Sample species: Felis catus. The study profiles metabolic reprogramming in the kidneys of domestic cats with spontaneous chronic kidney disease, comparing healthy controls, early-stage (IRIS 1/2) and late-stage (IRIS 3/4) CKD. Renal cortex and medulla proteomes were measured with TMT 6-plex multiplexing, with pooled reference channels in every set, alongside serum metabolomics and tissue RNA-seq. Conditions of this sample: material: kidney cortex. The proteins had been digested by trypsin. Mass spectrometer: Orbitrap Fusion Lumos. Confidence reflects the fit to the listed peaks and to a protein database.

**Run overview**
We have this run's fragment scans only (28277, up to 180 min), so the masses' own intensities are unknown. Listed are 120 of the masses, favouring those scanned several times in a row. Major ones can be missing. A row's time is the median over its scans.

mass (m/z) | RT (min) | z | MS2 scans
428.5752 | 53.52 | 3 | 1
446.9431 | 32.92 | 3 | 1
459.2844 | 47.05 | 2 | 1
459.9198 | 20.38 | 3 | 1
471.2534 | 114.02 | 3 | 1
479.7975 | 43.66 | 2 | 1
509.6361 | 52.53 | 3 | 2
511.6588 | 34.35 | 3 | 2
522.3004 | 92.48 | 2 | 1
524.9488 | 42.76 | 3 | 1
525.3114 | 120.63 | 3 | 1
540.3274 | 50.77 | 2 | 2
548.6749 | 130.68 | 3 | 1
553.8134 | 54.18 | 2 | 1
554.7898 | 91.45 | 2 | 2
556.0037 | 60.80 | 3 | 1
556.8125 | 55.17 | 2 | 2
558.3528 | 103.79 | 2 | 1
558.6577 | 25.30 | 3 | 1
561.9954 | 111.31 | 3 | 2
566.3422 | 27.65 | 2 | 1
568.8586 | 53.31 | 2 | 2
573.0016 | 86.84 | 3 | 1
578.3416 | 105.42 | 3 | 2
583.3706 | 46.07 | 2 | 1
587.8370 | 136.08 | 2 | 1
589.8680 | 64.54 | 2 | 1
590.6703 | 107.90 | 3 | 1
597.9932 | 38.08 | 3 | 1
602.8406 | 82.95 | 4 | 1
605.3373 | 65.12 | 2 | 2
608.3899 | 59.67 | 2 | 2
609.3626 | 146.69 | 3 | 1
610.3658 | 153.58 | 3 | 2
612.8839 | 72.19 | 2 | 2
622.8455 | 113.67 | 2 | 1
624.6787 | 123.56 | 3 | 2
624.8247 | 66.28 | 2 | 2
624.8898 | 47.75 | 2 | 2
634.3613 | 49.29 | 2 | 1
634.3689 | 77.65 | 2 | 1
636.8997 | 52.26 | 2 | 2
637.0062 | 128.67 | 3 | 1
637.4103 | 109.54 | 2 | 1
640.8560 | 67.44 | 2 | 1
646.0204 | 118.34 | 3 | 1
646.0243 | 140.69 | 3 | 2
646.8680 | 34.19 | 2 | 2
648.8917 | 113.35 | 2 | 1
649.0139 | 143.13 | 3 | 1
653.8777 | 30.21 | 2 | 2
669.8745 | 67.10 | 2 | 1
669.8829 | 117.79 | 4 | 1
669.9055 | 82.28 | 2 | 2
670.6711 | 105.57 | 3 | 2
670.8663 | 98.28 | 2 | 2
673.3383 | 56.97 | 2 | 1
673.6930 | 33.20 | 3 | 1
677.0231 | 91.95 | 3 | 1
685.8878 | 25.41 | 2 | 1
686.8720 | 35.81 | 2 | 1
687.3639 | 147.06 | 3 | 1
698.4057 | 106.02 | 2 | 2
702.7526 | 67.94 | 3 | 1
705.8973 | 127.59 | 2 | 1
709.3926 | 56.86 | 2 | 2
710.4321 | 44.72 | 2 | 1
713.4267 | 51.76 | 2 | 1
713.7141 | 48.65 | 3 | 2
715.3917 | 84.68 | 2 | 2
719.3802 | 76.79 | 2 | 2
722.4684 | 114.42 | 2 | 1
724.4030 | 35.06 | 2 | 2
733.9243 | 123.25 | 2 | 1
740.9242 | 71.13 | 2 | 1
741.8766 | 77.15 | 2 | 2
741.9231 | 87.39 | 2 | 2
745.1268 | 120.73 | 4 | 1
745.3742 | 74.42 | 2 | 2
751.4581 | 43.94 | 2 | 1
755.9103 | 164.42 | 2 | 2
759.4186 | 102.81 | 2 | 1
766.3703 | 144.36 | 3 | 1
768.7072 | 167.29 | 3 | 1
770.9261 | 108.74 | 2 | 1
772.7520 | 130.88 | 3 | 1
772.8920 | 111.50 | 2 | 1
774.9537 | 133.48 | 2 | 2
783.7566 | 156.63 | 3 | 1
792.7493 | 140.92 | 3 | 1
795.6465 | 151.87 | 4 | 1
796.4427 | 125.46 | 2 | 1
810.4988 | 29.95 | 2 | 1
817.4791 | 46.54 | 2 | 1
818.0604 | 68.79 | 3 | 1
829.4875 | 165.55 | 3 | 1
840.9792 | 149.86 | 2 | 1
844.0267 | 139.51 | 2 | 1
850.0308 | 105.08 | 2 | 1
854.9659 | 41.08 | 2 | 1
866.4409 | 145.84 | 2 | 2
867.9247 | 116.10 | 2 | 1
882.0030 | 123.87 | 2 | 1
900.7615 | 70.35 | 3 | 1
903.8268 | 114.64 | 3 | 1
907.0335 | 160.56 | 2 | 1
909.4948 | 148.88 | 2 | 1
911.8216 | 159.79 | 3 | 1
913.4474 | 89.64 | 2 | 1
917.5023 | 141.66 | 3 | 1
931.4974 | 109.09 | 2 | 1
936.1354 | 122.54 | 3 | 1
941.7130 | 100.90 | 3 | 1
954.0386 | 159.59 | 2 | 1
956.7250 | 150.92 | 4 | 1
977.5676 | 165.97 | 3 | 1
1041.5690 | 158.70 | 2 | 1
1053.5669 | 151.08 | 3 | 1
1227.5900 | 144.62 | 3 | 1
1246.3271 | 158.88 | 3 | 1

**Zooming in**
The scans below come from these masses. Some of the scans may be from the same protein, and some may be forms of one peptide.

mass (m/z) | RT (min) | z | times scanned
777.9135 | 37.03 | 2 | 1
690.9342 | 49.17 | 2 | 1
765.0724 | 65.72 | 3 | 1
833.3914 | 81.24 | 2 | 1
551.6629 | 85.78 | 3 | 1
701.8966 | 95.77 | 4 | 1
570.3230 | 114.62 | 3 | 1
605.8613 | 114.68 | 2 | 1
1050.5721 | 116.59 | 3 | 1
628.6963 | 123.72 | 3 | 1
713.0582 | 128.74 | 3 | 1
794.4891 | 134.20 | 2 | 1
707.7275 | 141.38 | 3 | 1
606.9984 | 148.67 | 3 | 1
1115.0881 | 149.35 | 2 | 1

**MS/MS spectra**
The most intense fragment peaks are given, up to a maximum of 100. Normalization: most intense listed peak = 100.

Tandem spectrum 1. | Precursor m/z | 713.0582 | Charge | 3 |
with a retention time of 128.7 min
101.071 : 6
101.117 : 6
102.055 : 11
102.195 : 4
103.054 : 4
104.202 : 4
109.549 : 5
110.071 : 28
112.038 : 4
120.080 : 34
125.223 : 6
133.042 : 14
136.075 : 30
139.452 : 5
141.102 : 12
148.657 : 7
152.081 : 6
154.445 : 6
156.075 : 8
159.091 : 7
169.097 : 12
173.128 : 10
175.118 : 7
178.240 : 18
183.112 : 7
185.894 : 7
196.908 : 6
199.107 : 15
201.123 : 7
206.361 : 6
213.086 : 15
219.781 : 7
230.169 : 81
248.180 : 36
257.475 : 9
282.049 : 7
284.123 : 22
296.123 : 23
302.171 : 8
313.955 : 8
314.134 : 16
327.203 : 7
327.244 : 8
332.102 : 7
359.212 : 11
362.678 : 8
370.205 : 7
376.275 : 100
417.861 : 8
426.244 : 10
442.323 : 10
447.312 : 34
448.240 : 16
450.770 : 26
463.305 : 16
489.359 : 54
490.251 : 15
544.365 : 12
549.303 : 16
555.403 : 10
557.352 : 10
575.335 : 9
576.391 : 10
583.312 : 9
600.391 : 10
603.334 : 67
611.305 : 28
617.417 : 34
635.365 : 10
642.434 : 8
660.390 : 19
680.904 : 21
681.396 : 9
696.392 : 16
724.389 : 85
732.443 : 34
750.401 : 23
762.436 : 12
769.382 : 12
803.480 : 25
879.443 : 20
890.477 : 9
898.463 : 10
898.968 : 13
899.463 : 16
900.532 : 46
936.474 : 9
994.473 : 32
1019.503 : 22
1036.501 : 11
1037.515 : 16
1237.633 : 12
Ranking: {"[TMT6plex]-AM[Oxidation]YLPDTLSPADQLK[TMT6plex]": "confident"}
From: Mitochondrial proton/calcium exchanger protein (LETM1, A0ABI7YKP7)
Peaks accounted for:
- 376.275: y_1
- 489.359: y_2
- 617.417: y_3
- 732.443: y_4
- 803.480: y_5
- 900.532: y_6
- 450.770: y_6++
- 448.240: b_2
- 611.305: b_3
- 724.389: b_4
- 936.474: b_6
- 1037.515: b_7
- 1237.633: b_9
- 600.391: y_3-NH3
- 660.390: b_4-CH4SO
- 1019.503: b_7-H2O
- 583.312: a_3
- 696.392: a_4
- 284.123: int(PAD)
- 296.123: int(PDT-H2O)
- 302.171: int(TLS)
- 314.134: int(PDT)
- 101.071: Q immonium
- 136.075: Y immonium
- 230.169: whole tag

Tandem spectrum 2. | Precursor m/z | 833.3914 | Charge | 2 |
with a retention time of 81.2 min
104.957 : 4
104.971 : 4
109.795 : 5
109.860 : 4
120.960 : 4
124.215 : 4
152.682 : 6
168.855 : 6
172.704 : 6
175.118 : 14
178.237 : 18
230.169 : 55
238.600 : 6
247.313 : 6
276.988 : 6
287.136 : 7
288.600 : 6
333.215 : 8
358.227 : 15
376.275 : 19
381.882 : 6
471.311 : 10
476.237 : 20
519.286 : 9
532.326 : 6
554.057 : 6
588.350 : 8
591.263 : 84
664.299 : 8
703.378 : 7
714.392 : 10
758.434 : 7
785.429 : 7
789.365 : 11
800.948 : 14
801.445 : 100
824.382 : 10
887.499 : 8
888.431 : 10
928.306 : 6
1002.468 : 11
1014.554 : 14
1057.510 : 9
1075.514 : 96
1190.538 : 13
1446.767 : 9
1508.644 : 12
Ranking: {"[TMT6plex]-MDDPTVNWSSER": "confident"}
From: Tr-type G domain-containing protein (GSPT1, A0ABI7W9G8)
Peaks accounted for:
- 175.118: y_1
- 664.299: y_5
- 1075.514: y_9
- 1190.538: y_10
- 476.237: b_2
- 591.263: b_3
- 789.365: b_5
- 888.431: b_6
- 1002.468: b_7
- 287.136: y_2-NH3
- 1057.510: y_9-H2O
- 333.215: a_1
- 824.382: precursor-H2O++
- 230.169: whole tag

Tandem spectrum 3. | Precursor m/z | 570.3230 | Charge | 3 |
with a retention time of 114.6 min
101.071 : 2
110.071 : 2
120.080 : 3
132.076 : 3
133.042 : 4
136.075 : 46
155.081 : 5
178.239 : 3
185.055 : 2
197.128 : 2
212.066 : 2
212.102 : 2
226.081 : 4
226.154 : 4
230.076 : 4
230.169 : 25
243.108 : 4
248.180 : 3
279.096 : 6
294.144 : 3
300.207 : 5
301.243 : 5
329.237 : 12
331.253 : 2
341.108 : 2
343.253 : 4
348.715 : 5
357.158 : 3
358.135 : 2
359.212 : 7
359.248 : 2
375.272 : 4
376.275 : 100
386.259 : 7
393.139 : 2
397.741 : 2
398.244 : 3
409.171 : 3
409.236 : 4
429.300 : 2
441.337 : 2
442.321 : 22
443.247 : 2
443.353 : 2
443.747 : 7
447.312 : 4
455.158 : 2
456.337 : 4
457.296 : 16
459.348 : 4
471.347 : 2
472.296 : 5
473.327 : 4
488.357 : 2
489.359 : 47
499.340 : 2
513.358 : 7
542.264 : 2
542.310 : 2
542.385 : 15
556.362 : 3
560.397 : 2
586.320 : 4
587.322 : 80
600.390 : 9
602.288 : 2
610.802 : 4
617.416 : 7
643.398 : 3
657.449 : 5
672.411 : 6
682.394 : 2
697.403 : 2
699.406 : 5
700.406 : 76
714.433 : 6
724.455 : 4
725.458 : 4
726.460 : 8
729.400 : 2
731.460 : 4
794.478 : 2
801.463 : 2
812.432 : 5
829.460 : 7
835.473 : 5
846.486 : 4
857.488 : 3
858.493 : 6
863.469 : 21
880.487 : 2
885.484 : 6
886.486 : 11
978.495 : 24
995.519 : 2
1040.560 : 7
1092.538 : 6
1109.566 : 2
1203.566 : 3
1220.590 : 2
Ranking: {"[TMT6plex]-ELDLYDNQIK[TMT6plex]": "confident"}
From: Protein phosphatase 1 regulatory subunit 7 (PPP1R7, A0ABI7XGP7)
Peaks accounted for:
- 376.275: y_1
- 489.359: y_2
- 617.416: y_3
- 731.460: y_4
- 846.486: y_5
- 359.212: b_1
- 472.296: b_2
- 587.322: b_3
- 700.406: b_4
- 863.469: b_5
- 978.495: b_6
- 1092.538: b_7
- 1220.590: b_8
- 359.248: y_1-NH3
- 471.347: y_2-H2O
- 600.390: y_3-NH3
- 714.433: y_4-NH3
- 829.460: y_5-NH3
- 682.394: b_4-H2O
- 1203.566: b_8-NH3
- 672.411: a_4
- 835.473: a_5
- 230.076: int(DN)
- 243.108: int(NQ)
- 279.096: int(YD)
- 358.135: int(DNQ)
- 393.139: int(YDN)
- 101.071: Q immonium
- 136.075: Y immonium
- 230.169: whole tag

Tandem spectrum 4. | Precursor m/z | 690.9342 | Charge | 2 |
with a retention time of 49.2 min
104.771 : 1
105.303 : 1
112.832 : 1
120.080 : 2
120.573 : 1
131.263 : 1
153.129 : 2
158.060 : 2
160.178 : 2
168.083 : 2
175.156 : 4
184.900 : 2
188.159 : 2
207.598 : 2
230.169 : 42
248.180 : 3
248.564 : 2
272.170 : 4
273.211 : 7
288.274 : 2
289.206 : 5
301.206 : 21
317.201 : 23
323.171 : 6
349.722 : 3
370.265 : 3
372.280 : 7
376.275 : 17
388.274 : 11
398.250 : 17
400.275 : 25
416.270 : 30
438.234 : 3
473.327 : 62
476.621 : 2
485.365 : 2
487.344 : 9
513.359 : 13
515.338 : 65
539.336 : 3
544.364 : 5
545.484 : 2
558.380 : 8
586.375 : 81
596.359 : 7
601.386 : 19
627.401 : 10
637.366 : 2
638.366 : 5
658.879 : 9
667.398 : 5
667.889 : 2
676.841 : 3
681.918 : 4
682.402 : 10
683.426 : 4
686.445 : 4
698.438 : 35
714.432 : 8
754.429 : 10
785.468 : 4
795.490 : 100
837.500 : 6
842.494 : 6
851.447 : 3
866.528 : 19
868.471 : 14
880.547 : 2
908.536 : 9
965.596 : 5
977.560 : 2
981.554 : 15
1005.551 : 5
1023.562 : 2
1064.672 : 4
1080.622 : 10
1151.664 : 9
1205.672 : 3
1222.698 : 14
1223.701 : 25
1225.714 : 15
Ranking: {"[TMT6plex]-SVVAPPGAPK[TMT6plex]": "confident"}
From: Tr-type G domain-containing protein (GSPT1, A0ABI7W9G8)
Peaks accounted for:
- 376.275: y_1
- 473.327: y_2
- 544.364: y_3
- 601.386: y_4
- 698.438: y_5
- 349.722: y_5++
- 795.490: y_6
- 398.250: y_6++
- 866.528: y_7
- 965.596: y_8
- 1064.672: y_9
- 317.201: b_1
- 416.270: b_2
- 515.338: b_3
- 586.375: b_4
- 683.426: b_5
- 837.500: b_7
- 908.536: b_8
- 289.206: a_1
- 388.274: a_2
- 487.344: a_3
- 558.380: a_4
- 880.547: a_8
- 323.171: int(APPG)
- 230.169: whole tag

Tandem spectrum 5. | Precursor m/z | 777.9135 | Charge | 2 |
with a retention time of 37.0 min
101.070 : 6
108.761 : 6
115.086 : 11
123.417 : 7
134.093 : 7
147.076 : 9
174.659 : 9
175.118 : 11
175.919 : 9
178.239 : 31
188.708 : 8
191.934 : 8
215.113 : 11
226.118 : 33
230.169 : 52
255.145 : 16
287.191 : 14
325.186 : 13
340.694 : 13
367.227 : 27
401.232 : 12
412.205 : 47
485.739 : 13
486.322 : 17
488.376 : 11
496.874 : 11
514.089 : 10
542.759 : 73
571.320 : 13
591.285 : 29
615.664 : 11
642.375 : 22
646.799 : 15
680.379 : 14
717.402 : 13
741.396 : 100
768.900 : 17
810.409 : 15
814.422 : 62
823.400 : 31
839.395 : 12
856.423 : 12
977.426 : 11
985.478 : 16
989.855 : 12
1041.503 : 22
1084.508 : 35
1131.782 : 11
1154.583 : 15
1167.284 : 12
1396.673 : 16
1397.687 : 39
Ranking: {"[TMT6plex]-GNLGAGN[Deamidated]GNLQGPR": "confident"}
From: Matrin 3 (MATR3, A0ABI7ZM62)
Peaks accounted for:
- 175.118: y_1
- 741.396: y_7
- 856.423: y_8
- 1041.503: y_11
- 1154.583: y_12
- 287.191: b_1
- 401.232: b_2
- 642.375: b_5
- 814.422: b_7
- 985.478: b_9
- 255.145: y_2-NH3
- 839.395: y_8-NH3
- 486.322: a_3
- 768.900: precursor-H2O++
- 101.070: Q immonium
- 230.169: whole tag

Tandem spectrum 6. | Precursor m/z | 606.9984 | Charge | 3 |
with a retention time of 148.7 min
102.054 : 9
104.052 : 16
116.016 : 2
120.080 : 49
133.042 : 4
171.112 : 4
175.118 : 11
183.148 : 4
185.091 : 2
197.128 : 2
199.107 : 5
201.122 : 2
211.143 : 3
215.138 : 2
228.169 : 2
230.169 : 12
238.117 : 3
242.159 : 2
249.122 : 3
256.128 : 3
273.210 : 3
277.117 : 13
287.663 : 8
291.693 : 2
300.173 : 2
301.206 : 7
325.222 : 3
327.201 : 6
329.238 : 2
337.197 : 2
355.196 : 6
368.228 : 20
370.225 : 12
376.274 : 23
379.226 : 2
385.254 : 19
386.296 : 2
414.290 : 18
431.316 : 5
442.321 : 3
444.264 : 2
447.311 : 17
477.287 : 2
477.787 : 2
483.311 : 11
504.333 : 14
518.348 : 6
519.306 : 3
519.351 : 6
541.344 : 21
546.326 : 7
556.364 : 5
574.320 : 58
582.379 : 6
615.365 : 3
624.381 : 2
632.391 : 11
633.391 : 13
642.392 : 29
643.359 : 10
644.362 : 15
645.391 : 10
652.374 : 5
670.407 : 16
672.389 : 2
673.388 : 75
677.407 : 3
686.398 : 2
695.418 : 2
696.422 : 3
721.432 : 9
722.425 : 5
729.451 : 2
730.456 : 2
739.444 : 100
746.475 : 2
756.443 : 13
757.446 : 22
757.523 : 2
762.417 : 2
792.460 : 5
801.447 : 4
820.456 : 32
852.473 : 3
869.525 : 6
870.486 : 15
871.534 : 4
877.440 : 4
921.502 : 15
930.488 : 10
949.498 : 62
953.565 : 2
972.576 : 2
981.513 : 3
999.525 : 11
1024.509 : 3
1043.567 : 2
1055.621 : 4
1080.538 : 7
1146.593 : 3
Ranking: {"[TMT6plex]-ALC[Carbamidomethyl]VFEMPTGVPLR": "confident"}
From: Amine oxidase (AOC1, A0ABI7XRB1)
Peaks accounted for:
- 175.118: y_1
- 385.254: y_3
- 541.344: y_5
- 642.392: y_6
- 739.444: y_7
- 370.225: y_7++
- 870.486: y_8
- 999.525: y_9
- 1146.593: y_10
- 301.206: b_1
- 414.290: b_2
- 574.320: b_3
- 673.388: b_4
- 820.456: b_5
- 949.498: b_6
- 1080.538: b_7
- 368.228: y_3-NH3
- 624.381: y_6-H2O
- 721.432: y_7-H2O
- 852.473: y_8-H2O
- 981.513: y_9-H2O
- 273.210: a_1
- 386.296: a_2
- 546.326: a_3
- 645.391: a_4
- 792.460: a_5
- 921.502: a_6
- 171.112: int(PT-CO)
- 183.148: int(PL-CO)
- 197.128: int(VP)
- 199.107: int(PT)
- 211.143: int(PL)
- 238.117: int(PTG-H2O)
- 249.122: int(FE-CO)
- 256.128: int(PTG)
- 277.117: int(FE)
- 355.196: int(PTGV)
- 102.054: E immonium
- 104.052: M immonium
- 120.080: F immonium
- 133.042: C(cam) immonium
- 230.169: whole tag
Probably co-isolated: [TMT6plex]-NLGELITTLNAAK[TMT6plex]/3 at m/z 606.04, with y_1 376.274, y_2 447.311, y_3 518.348, y_4 632.391, b_4 643.359, b_5 756.443, b_6 869.525

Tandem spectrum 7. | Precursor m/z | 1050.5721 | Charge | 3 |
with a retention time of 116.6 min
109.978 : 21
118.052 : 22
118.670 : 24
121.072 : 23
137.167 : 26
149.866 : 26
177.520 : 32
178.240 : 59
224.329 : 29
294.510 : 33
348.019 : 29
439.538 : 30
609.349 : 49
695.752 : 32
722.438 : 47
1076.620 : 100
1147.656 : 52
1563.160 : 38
Ranking: {"[TMT6plex]-HELLLGAAGSGPGAGQQQTAPGALLQAGPPR": "possible"}
From: Uncharacterized protein (SNRNP40, A0ABI7YRE4), if the peptide is right
Peaks accounted for:
- 1076.620: y_11
- 1147.656: y_12
- 609.349: b_3
- 722.438: b_4

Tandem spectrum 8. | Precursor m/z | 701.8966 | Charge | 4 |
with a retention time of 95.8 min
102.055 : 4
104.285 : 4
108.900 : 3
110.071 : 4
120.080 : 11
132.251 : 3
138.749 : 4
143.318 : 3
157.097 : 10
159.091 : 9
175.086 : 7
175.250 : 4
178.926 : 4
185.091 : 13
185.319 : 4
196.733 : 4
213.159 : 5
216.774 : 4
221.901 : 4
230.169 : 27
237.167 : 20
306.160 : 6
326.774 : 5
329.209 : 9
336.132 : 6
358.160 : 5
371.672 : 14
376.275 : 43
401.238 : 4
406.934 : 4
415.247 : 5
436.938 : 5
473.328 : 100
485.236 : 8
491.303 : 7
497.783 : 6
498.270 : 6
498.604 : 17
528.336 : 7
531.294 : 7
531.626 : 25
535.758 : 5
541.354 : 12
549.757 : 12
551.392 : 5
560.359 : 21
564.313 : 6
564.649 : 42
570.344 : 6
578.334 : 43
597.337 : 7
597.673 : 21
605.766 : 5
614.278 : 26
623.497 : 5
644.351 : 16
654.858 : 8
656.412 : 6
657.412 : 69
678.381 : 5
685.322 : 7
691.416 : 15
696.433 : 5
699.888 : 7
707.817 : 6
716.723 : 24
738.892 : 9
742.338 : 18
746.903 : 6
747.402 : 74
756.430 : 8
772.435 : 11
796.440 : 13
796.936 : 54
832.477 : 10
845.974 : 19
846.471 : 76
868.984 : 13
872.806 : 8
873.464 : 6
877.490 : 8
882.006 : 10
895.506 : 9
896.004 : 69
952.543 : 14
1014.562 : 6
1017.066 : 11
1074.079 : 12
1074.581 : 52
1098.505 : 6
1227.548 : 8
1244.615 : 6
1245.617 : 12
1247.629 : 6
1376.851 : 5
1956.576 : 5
Ranking: {"[TMT6plex]-K[TMT6plex]YEDREVDVVVLEDPSPK[TMT6plex]": "confident"}
From: Amine oxidase (AOC1, A0ABI7XRB1)
Peaks accounted for:
- 376.275: y_1
- 473.328: y_2
- 237.167: y_2++
- 560.359: y_3
- 657.412: y_4
- 329.209: y_4++
- 772.435: y_5
- 1014.562: y_7
- 497.783: b_4++
- 747.402: b_8++
- 498.604: b_8+++
- 796.936: b_9++
- 531.626: b_9+++
- 846.471: b_10++
- 564.649: b_10+++
- 896.004: b_11++
- 597.673: b_11+++
- 952.543: b_12++
- 1017.066: b_13++
- 678.381: b_13+++
- 1074.581: b_14++
- 716.723: b_14+++
- 738.892: b_8-NH3++
- 157.097: int(PS-CO)
- 185.091: int(PS)
- 213.159: int(VL)
- 358.160: int(LED)
- 102.055: E immonium
- 230.169: whole tag
Probably co-isolated: [TMT6plex]-MHEDINEEWISDK[TMT6plex]/3 at m/z 702.02, with y_2 491.303, b_2 498.270, y_3 578.334, y_4 691.416, b_4 742.338, b_7 1098.505, b_8 1227.548

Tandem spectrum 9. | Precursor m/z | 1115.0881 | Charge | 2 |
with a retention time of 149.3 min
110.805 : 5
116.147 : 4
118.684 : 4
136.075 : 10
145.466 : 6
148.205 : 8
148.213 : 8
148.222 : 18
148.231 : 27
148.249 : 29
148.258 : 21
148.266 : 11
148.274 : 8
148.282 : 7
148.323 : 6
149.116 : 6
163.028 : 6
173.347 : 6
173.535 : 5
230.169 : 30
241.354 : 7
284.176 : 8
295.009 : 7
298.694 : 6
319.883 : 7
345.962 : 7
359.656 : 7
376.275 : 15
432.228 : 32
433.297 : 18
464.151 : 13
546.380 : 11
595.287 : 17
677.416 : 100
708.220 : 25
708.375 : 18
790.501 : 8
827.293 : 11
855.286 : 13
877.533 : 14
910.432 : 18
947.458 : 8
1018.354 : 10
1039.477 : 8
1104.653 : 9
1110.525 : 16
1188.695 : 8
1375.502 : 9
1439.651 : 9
Ranking: {"[TMT6plex]-SDYISDEALESLPGFK[TMT6plex]": "confident"}
From: glycerophosphocholine cholinephosphodiesterase (ENPP6, A0ABI7WY19)
Peaks accounted for:
- 376.275: y_1
- 677.416: y_4
- 790.501: y_5
- 877.533: y_6
- 432.228: b_2
- 595.287: b_3
- 708.375: b_4
- 910.432: b_6
- 1039.477: b_7
- 136.075: Y immonium
- 230.169: whole tag

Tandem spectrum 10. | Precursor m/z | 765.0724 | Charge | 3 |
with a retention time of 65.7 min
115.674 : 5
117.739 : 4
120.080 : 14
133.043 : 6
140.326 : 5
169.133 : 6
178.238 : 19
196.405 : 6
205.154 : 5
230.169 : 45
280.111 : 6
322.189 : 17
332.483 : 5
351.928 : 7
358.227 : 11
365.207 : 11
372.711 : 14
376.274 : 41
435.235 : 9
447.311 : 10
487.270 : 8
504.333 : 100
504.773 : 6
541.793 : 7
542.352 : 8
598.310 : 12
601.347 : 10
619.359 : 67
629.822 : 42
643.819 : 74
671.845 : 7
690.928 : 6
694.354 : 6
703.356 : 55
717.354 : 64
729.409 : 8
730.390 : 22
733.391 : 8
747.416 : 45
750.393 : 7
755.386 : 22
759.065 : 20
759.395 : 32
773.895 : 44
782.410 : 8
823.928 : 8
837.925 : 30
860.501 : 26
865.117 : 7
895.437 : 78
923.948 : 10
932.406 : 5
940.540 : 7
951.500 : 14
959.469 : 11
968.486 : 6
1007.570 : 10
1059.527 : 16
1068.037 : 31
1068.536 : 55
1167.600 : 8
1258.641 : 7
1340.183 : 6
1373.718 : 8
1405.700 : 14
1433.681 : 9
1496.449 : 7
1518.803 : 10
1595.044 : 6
Ranking: {"[TMT6plex]-QEREPVGTC[Carbamidomethyl]FLQDGAK[TMT6plex]": "confident"}
From: Integrin subunit alpha V (ITGAV, A0ABI7YCS4)
Peaks accounted for:
- 376.274: y_1
- 447.311: y_2
- 504.333: y_3
- 619.359: y_4
- 747.416: y_5
- 860.501: y_6
- 1007.570: y_7
- 1167.600: y_8
- 968.486: y_15++
- 358.227: b_1
- 487.270: b_2
- 322.189: b_3++
- 435.235: b_5++
- 643.819: b_9++
- 717.354: b_10++
- 773.895: b_11++
- 837.925: b_12++
- 895.437: b_13++
- 923.948: b_14++
- 959.469: b_15++
- 601.347: y_4-H2O
- 729.409: y_5-H2O
- 730.390: y_5-NH3
- 365.207: y_5-H2O++
- 755.386: b_4-NH3
- 951.500: b_6-NH3
- 504.773: b_7-NH3++
- 759.065: precursor-H2O+++
- 759.395: precursor-NH3+++
- 120.080: F immonium
- 133.043: C(cam) immonium
- 230.169: whole tag

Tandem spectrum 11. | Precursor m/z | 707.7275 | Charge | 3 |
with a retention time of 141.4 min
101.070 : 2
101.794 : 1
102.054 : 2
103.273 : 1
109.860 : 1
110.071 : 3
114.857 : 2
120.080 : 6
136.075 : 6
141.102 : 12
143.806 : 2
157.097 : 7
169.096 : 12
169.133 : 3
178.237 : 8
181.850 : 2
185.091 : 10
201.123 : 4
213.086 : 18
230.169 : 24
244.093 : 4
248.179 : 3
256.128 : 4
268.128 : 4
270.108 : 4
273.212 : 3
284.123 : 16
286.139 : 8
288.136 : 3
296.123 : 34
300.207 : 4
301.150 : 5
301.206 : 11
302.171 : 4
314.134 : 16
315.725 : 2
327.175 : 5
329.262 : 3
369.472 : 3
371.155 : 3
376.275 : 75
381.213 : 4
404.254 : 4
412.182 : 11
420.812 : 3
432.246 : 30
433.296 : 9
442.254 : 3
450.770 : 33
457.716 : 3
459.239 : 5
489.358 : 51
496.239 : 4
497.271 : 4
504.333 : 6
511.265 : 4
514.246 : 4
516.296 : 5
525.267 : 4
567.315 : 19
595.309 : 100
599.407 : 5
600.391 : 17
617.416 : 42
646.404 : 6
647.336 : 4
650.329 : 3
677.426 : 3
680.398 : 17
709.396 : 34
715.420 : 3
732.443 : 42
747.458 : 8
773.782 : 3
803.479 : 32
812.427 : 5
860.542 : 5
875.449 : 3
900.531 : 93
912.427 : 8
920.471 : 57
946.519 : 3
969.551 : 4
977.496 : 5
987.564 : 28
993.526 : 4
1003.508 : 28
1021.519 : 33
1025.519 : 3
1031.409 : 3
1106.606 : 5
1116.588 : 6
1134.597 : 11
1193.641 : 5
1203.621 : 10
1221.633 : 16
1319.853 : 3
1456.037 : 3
Against scan 1, the neutral mass is about 15.99 Da lighter. Shared peaks include scan 1's y_1, y_2, y_3, y_4, y_5, y_6 and y_6++. Shifted by that mass: scan 1's b_2 to 432.246, b_3 to 595.309, b_6 to 920.471, b_7 to 1021.519, b_9 to 1221.633.
Ranking: {"[TMT6plex]-AMYLPDTLSPADQLK[TMT6plex]": "confident"}
From: Mitochondrial proton/calcium exchanger protein (LETM1, A0ABI7YKP7)
Peaks accounted for:
- 376.275: y_1
- 489.358: y_2
- 617.416: y_3
- 732.443: y_4
- 803.479: y_5
- 900.531: y_6
- 450.770: y_6++
- 987.564: y_7
- 301.206: b_1
- 432.246: b_2
- 595.309: b_3
- 920.471: b_6
- 1021.519: b_7
- 1134.597: b_8
- 1221.633: b_9
- 599.407: y_3-H2O
- 600.391: y_3-NH3
- 715.420: y_4-NH3
- 442.254: y_6-NH3++
- 969.551: y_7-H2O
- 1003.508: b_7-H2O
- 1116.588: b_8-H2O
- 1203.621: b_9-H2O
- 273.212: a_1
- 404.254: a_2
- 567.315: a_3
- 993.526: a_7
- 1106.606: a_8
- 1193.641: a_9
- 141.102: int(PA-CO)
- 157.097: int(SP-CO)
- 169.096: int(PA)
- 185.091: int(SP)
- 201.123: int(LS)
- 213.086: int(PD)
- 244.093: int(DQ)
- 256.128: int(SPA)
- 284.123: int(PAD)
- 296.123: int(PDT-H2O)
- 302.171: int(TLS)
- 314.134: int(PDT)
- 371.155: int(SPAD)
- 412.182: int(PADQ)
- 514.246: int(PDTLS)
- 525.267: int(PADQL)
- 101.070: Q immonium
- 136.075: Y immonium
- 230.169: whole tag

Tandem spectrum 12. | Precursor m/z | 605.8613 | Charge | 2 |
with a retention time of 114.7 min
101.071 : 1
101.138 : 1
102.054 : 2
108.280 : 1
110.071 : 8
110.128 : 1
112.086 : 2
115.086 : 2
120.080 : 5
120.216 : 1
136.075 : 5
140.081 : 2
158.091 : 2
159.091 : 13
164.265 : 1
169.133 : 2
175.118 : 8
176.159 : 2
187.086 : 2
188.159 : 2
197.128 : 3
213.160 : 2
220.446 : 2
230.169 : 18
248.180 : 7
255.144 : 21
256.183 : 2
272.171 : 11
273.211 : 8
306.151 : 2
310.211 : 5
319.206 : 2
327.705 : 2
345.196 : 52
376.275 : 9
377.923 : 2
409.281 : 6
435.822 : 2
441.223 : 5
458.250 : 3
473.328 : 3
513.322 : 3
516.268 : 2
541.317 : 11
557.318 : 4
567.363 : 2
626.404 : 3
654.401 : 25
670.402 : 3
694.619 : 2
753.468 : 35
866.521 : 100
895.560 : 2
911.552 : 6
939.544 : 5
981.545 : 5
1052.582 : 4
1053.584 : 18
Ranking: {"[TMT6plex]-DPVIVWPR": "confident"}
From: Amine oxidase (AOC1, A0ABI7XRB1)
Peaks accounted for:
- 175.118: y_1
- 272.171: y_2
- 458.250: y_3
- 557.318: y_4
- 670.402: y_5
- 866.521: y_7
- 345.196: b_1
- 541.317: b_3
- 654.401: b_4
- 753.468: b_5
- 939.544: b_6
- 158.091: y_1-NH3
- 255.144: y_2-NH3
- 441.223: y_3-NH3
- 513.322: a_3
- 626.404: a_4
- 911.552: a_6
- 169.133: int(PV-CO)
- 197.128: int(PV)
- 213.160: int(VI)
- 310.211: int(PVI)
- 409.281: int(PVIV)
- 112.086: R-NH3 immonium
- 159.091: W immonium
- 230.169: whole tag

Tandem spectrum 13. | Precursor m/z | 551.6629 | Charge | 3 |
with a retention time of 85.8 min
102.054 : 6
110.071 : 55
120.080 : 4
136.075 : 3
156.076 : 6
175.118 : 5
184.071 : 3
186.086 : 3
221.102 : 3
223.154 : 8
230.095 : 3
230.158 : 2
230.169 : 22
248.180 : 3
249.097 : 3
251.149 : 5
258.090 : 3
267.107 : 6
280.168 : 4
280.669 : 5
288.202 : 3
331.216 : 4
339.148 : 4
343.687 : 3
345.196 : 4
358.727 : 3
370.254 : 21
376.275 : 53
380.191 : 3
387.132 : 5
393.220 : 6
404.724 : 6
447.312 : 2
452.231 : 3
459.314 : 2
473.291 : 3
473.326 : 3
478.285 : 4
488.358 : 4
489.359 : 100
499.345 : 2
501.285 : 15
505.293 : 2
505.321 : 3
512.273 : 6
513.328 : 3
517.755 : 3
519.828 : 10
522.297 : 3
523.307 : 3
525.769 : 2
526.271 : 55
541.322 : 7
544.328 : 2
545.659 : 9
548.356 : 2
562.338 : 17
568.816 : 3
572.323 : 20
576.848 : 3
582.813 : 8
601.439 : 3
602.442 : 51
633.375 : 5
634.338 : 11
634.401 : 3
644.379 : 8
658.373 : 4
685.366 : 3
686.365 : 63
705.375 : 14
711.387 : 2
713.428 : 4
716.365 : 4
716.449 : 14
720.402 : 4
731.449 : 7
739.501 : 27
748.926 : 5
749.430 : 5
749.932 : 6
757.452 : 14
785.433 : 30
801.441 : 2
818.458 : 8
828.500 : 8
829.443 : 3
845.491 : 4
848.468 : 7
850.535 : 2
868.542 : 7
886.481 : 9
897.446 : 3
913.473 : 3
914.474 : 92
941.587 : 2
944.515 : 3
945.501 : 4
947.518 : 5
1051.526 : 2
Ranking: {"[TMT6plex]-DGVANVEHILK[TMT6plex]": "confident"}
From: 5'-nucleotidase (NT5C3A, A0ABI7WGX9)
Peaks accounted for:
- 376.275: y_1
- 489.359: y_2
- 602.442: y_3
- 739.501: y_4
- 370.254: y_4++
- 868.542: y_5
- 576.848: y_8++
- 345.196: b_1
- 501.285: b_3
- 572.323: b_4
- 686.365: b_5
- 785.433: b_6
- 914.474: b_7
- 1051.526: b_8
- 526.271: b_8++
- 582.813: b_9++
- 850.535: y_5-H2O
- 897.446: b_7-NH3
- 517.755: b_8-NH3++
- 473.291: a_3
- 544.328: a_4
- 658.373: a_5
- 886.481: a_7
- 545.659: precursor-H2O+++
- 186.086: int(AN)
- 223.154: int(HI-CO)
- 249.097: int(EH-H2O)
- 251.149: int(HI)
- 267.107: int(EH)
- 380.191: int(EHI)
- 102.054: E immonium
- 110.071: H immonium
- 230.169: whole tag

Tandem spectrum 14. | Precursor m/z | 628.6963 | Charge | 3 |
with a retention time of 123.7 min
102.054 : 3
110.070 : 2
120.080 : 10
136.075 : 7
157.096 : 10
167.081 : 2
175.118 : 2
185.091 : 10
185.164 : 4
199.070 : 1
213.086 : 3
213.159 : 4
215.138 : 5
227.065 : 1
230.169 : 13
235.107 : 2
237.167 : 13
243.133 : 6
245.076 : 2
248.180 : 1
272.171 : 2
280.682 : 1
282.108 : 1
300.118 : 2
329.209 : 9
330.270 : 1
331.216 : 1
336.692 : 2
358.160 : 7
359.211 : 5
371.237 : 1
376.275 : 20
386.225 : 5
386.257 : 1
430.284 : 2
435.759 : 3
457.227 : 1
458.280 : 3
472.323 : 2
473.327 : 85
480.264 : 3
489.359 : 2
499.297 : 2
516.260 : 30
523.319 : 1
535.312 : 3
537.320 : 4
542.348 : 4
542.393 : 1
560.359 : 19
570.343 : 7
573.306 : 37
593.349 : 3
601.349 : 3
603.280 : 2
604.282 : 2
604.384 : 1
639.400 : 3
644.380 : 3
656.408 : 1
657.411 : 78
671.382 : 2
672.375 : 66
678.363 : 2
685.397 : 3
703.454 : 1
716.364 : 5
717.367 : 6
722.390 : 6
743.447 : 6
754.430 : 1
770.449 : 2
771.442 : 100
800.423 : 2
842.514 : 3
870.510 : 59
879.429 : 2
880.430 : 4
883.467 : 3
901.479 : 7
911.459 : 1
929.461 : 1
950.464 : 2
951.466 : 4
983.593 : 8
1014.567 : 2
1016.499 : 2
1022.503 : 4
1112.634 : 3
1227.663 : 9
Against scan 8, this peptide measures about 920.49 Da lighter. Shared peaks include that scan's y_1, y_2, y_2++, y_3, y_4, y_4++ and y_7.
Ranking: {"[TMT6plex]-EVDVVVLEDPSPK[TMT6plex]": "confident"}
From: Amine oxidase (AOC1, A0ABI7XRB1)
Peaks accounted for:
- 376.275: y_1
- 473.327: y_2
- 237.167: y_2++
- 560.359: y_3
- 280.682: y_3++
- 657.411: y_4
- 329.209: y_4++
- 901.479: y_6
- 1014.567: y_7
- 359.211: b_1
- 458.280: b_2
- 573.306: b_3
- 672.375: b_4
- 771.442: b_5
- 870.510: b_6
- 983.593: b_7
- 1112.634: b_8
- 1227.663: b_9
- 542.348: y_3-H2O
- 272.171: y_3-NH3++
- 639.400: y_4-H2O
- 754.430: y_5-H2O
- 883.467: y_6-H2O
- 331.216: a_1
- 430.284: a_2
- 644.380: a_4
- 743.447: a_5
- 842.514: a_6
- 157.096: int(PS-CO)
- 167.081: int(PS-H2O)
- 185.091: int(PS)
- 185.164: int(VL-CO)
- 213.086: int(DP)
- 213.159: int(VL)
- 215.138: int(LE-CO)
- 227.065: int(ED-H2O)
- 243.133: int(LE)
- 245.076: int(ED)
- 282.108: int(DPS-H2O)
- 300.118: int(DPS)
- 358.160: int(LED)
- 457.227: int(VLED)
- 102.054: E immonium
- 230.169: whole tag

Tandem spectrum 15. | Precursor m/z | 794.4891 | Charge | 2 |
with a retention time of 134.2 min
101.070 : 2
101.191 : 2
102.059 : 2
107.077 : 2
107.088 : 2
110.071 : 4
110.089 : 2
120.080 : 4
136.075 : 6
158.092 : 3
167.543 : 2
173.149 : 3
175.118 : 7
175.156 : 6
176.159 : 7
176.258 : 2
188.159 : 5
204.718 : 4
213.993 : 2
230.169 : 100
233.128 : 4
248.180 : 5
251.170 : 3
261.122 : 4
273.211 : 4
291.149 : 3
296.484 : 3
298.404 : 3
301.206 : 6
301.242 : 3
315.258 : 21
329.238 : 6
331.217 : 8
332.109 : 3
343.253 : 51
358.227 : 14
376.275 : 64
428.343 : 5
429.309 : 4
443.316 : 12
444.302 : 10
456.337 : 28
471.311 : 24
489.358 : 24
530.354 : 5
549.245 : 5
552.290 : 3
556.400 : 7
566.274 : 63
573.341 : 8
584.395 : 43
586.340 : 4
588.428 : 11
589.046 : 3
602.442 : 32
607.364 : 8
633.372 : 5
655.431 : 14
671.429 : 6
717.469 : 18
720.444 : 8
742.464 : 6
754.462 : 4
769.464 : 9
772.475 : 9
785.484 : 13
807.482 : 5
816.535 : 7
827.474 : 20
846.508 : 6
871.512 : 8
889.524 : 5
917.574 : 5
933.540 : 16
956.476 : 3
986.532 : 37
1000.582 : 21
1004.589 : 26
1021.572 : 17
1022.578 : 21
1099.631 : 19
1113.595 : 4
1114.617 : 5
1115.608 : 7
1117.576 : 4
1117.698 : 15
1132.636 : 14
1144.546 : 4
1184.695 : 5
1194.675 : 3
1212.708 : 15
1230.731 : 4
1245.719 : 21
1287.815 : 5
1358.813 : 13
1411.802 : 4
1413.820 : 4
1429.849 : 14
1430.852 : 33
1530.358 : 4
Ranking: none found

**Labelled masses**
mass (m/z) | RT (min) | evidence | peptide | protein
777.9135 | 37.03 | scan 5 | [TMT6plex]-GNLGAGN[Deamidated]GNLQGPR | MATR3
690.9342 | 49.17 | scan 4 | [TMT6plex]-SVVAPPGAPK[TMT6plex] | GSPT1
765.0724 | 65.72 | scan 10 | [TMT6plex]-QEREPVGTC[Carbamidomethyl]FLQDGAK[TMT6plex] | ITGAV
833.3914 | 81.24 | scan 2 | [TMT6plex]-MDDPTVNWSSER | GSPT1
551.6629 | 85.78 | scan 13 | [TMT6plex]-DGVANVEHILK[TMT6plex] | NT5C3A
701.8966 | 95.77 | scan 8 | [TMT6plex]-K[TMT6plex]YEDREVDVVVLEDPSPK[TMT6plex] | AOC1
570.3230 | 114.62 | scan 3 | [TMT6plex]-ELDLYDNQIK[TMT6plex] | PPP1R7
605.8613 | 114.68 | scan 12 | [TMT6plex]-DPVIVWPR | AOC1
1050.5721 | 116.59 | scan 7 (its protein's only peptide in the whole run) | [TMT6plex]-HELLLGAAGSGPGAGQQQTAPGALLQAGPPR (uncertain) | SNRNP40, if the peptide is right (rests on one peptide)
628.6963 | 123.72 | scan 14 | [TMT6plex]-EVDVVVLEDPSPK[TMT6plex] | AOC1
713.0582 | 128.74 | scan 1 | [TMT6plex]-AM[Oxidation]YLPDTLSPADQLK[TMT6plex] | LETM1
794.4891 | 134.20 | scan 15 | no label | -
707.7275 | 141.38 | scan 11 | [TMT6plex]-AMYLPDTLSPADQLK[TMT6plex] | LETM1
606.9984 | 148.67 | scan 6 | [TMT6plex]-ALC[Carbamidomethyl]VFEMPTGVPLR | AOC1
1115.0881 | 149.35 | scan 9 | [TMT6plex]-SDYISDEALESLPGFK[TMT6plex] | ENPP6

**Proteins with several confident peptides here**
- Scans 2 and 4: 2 peptides of Tr-type G domain-containing protein (GSPT1, A0ABI7W9G8). These scans cover residues 203-212 and 363-374 of its 640 residues.
- Scans 6, 8, 12 and 14: 4 peptides of Amine oxidase (AOC1, A0ABI7XRB1). These scans cover residues 257-274, 420-433 and 717-724 of its 757 residues.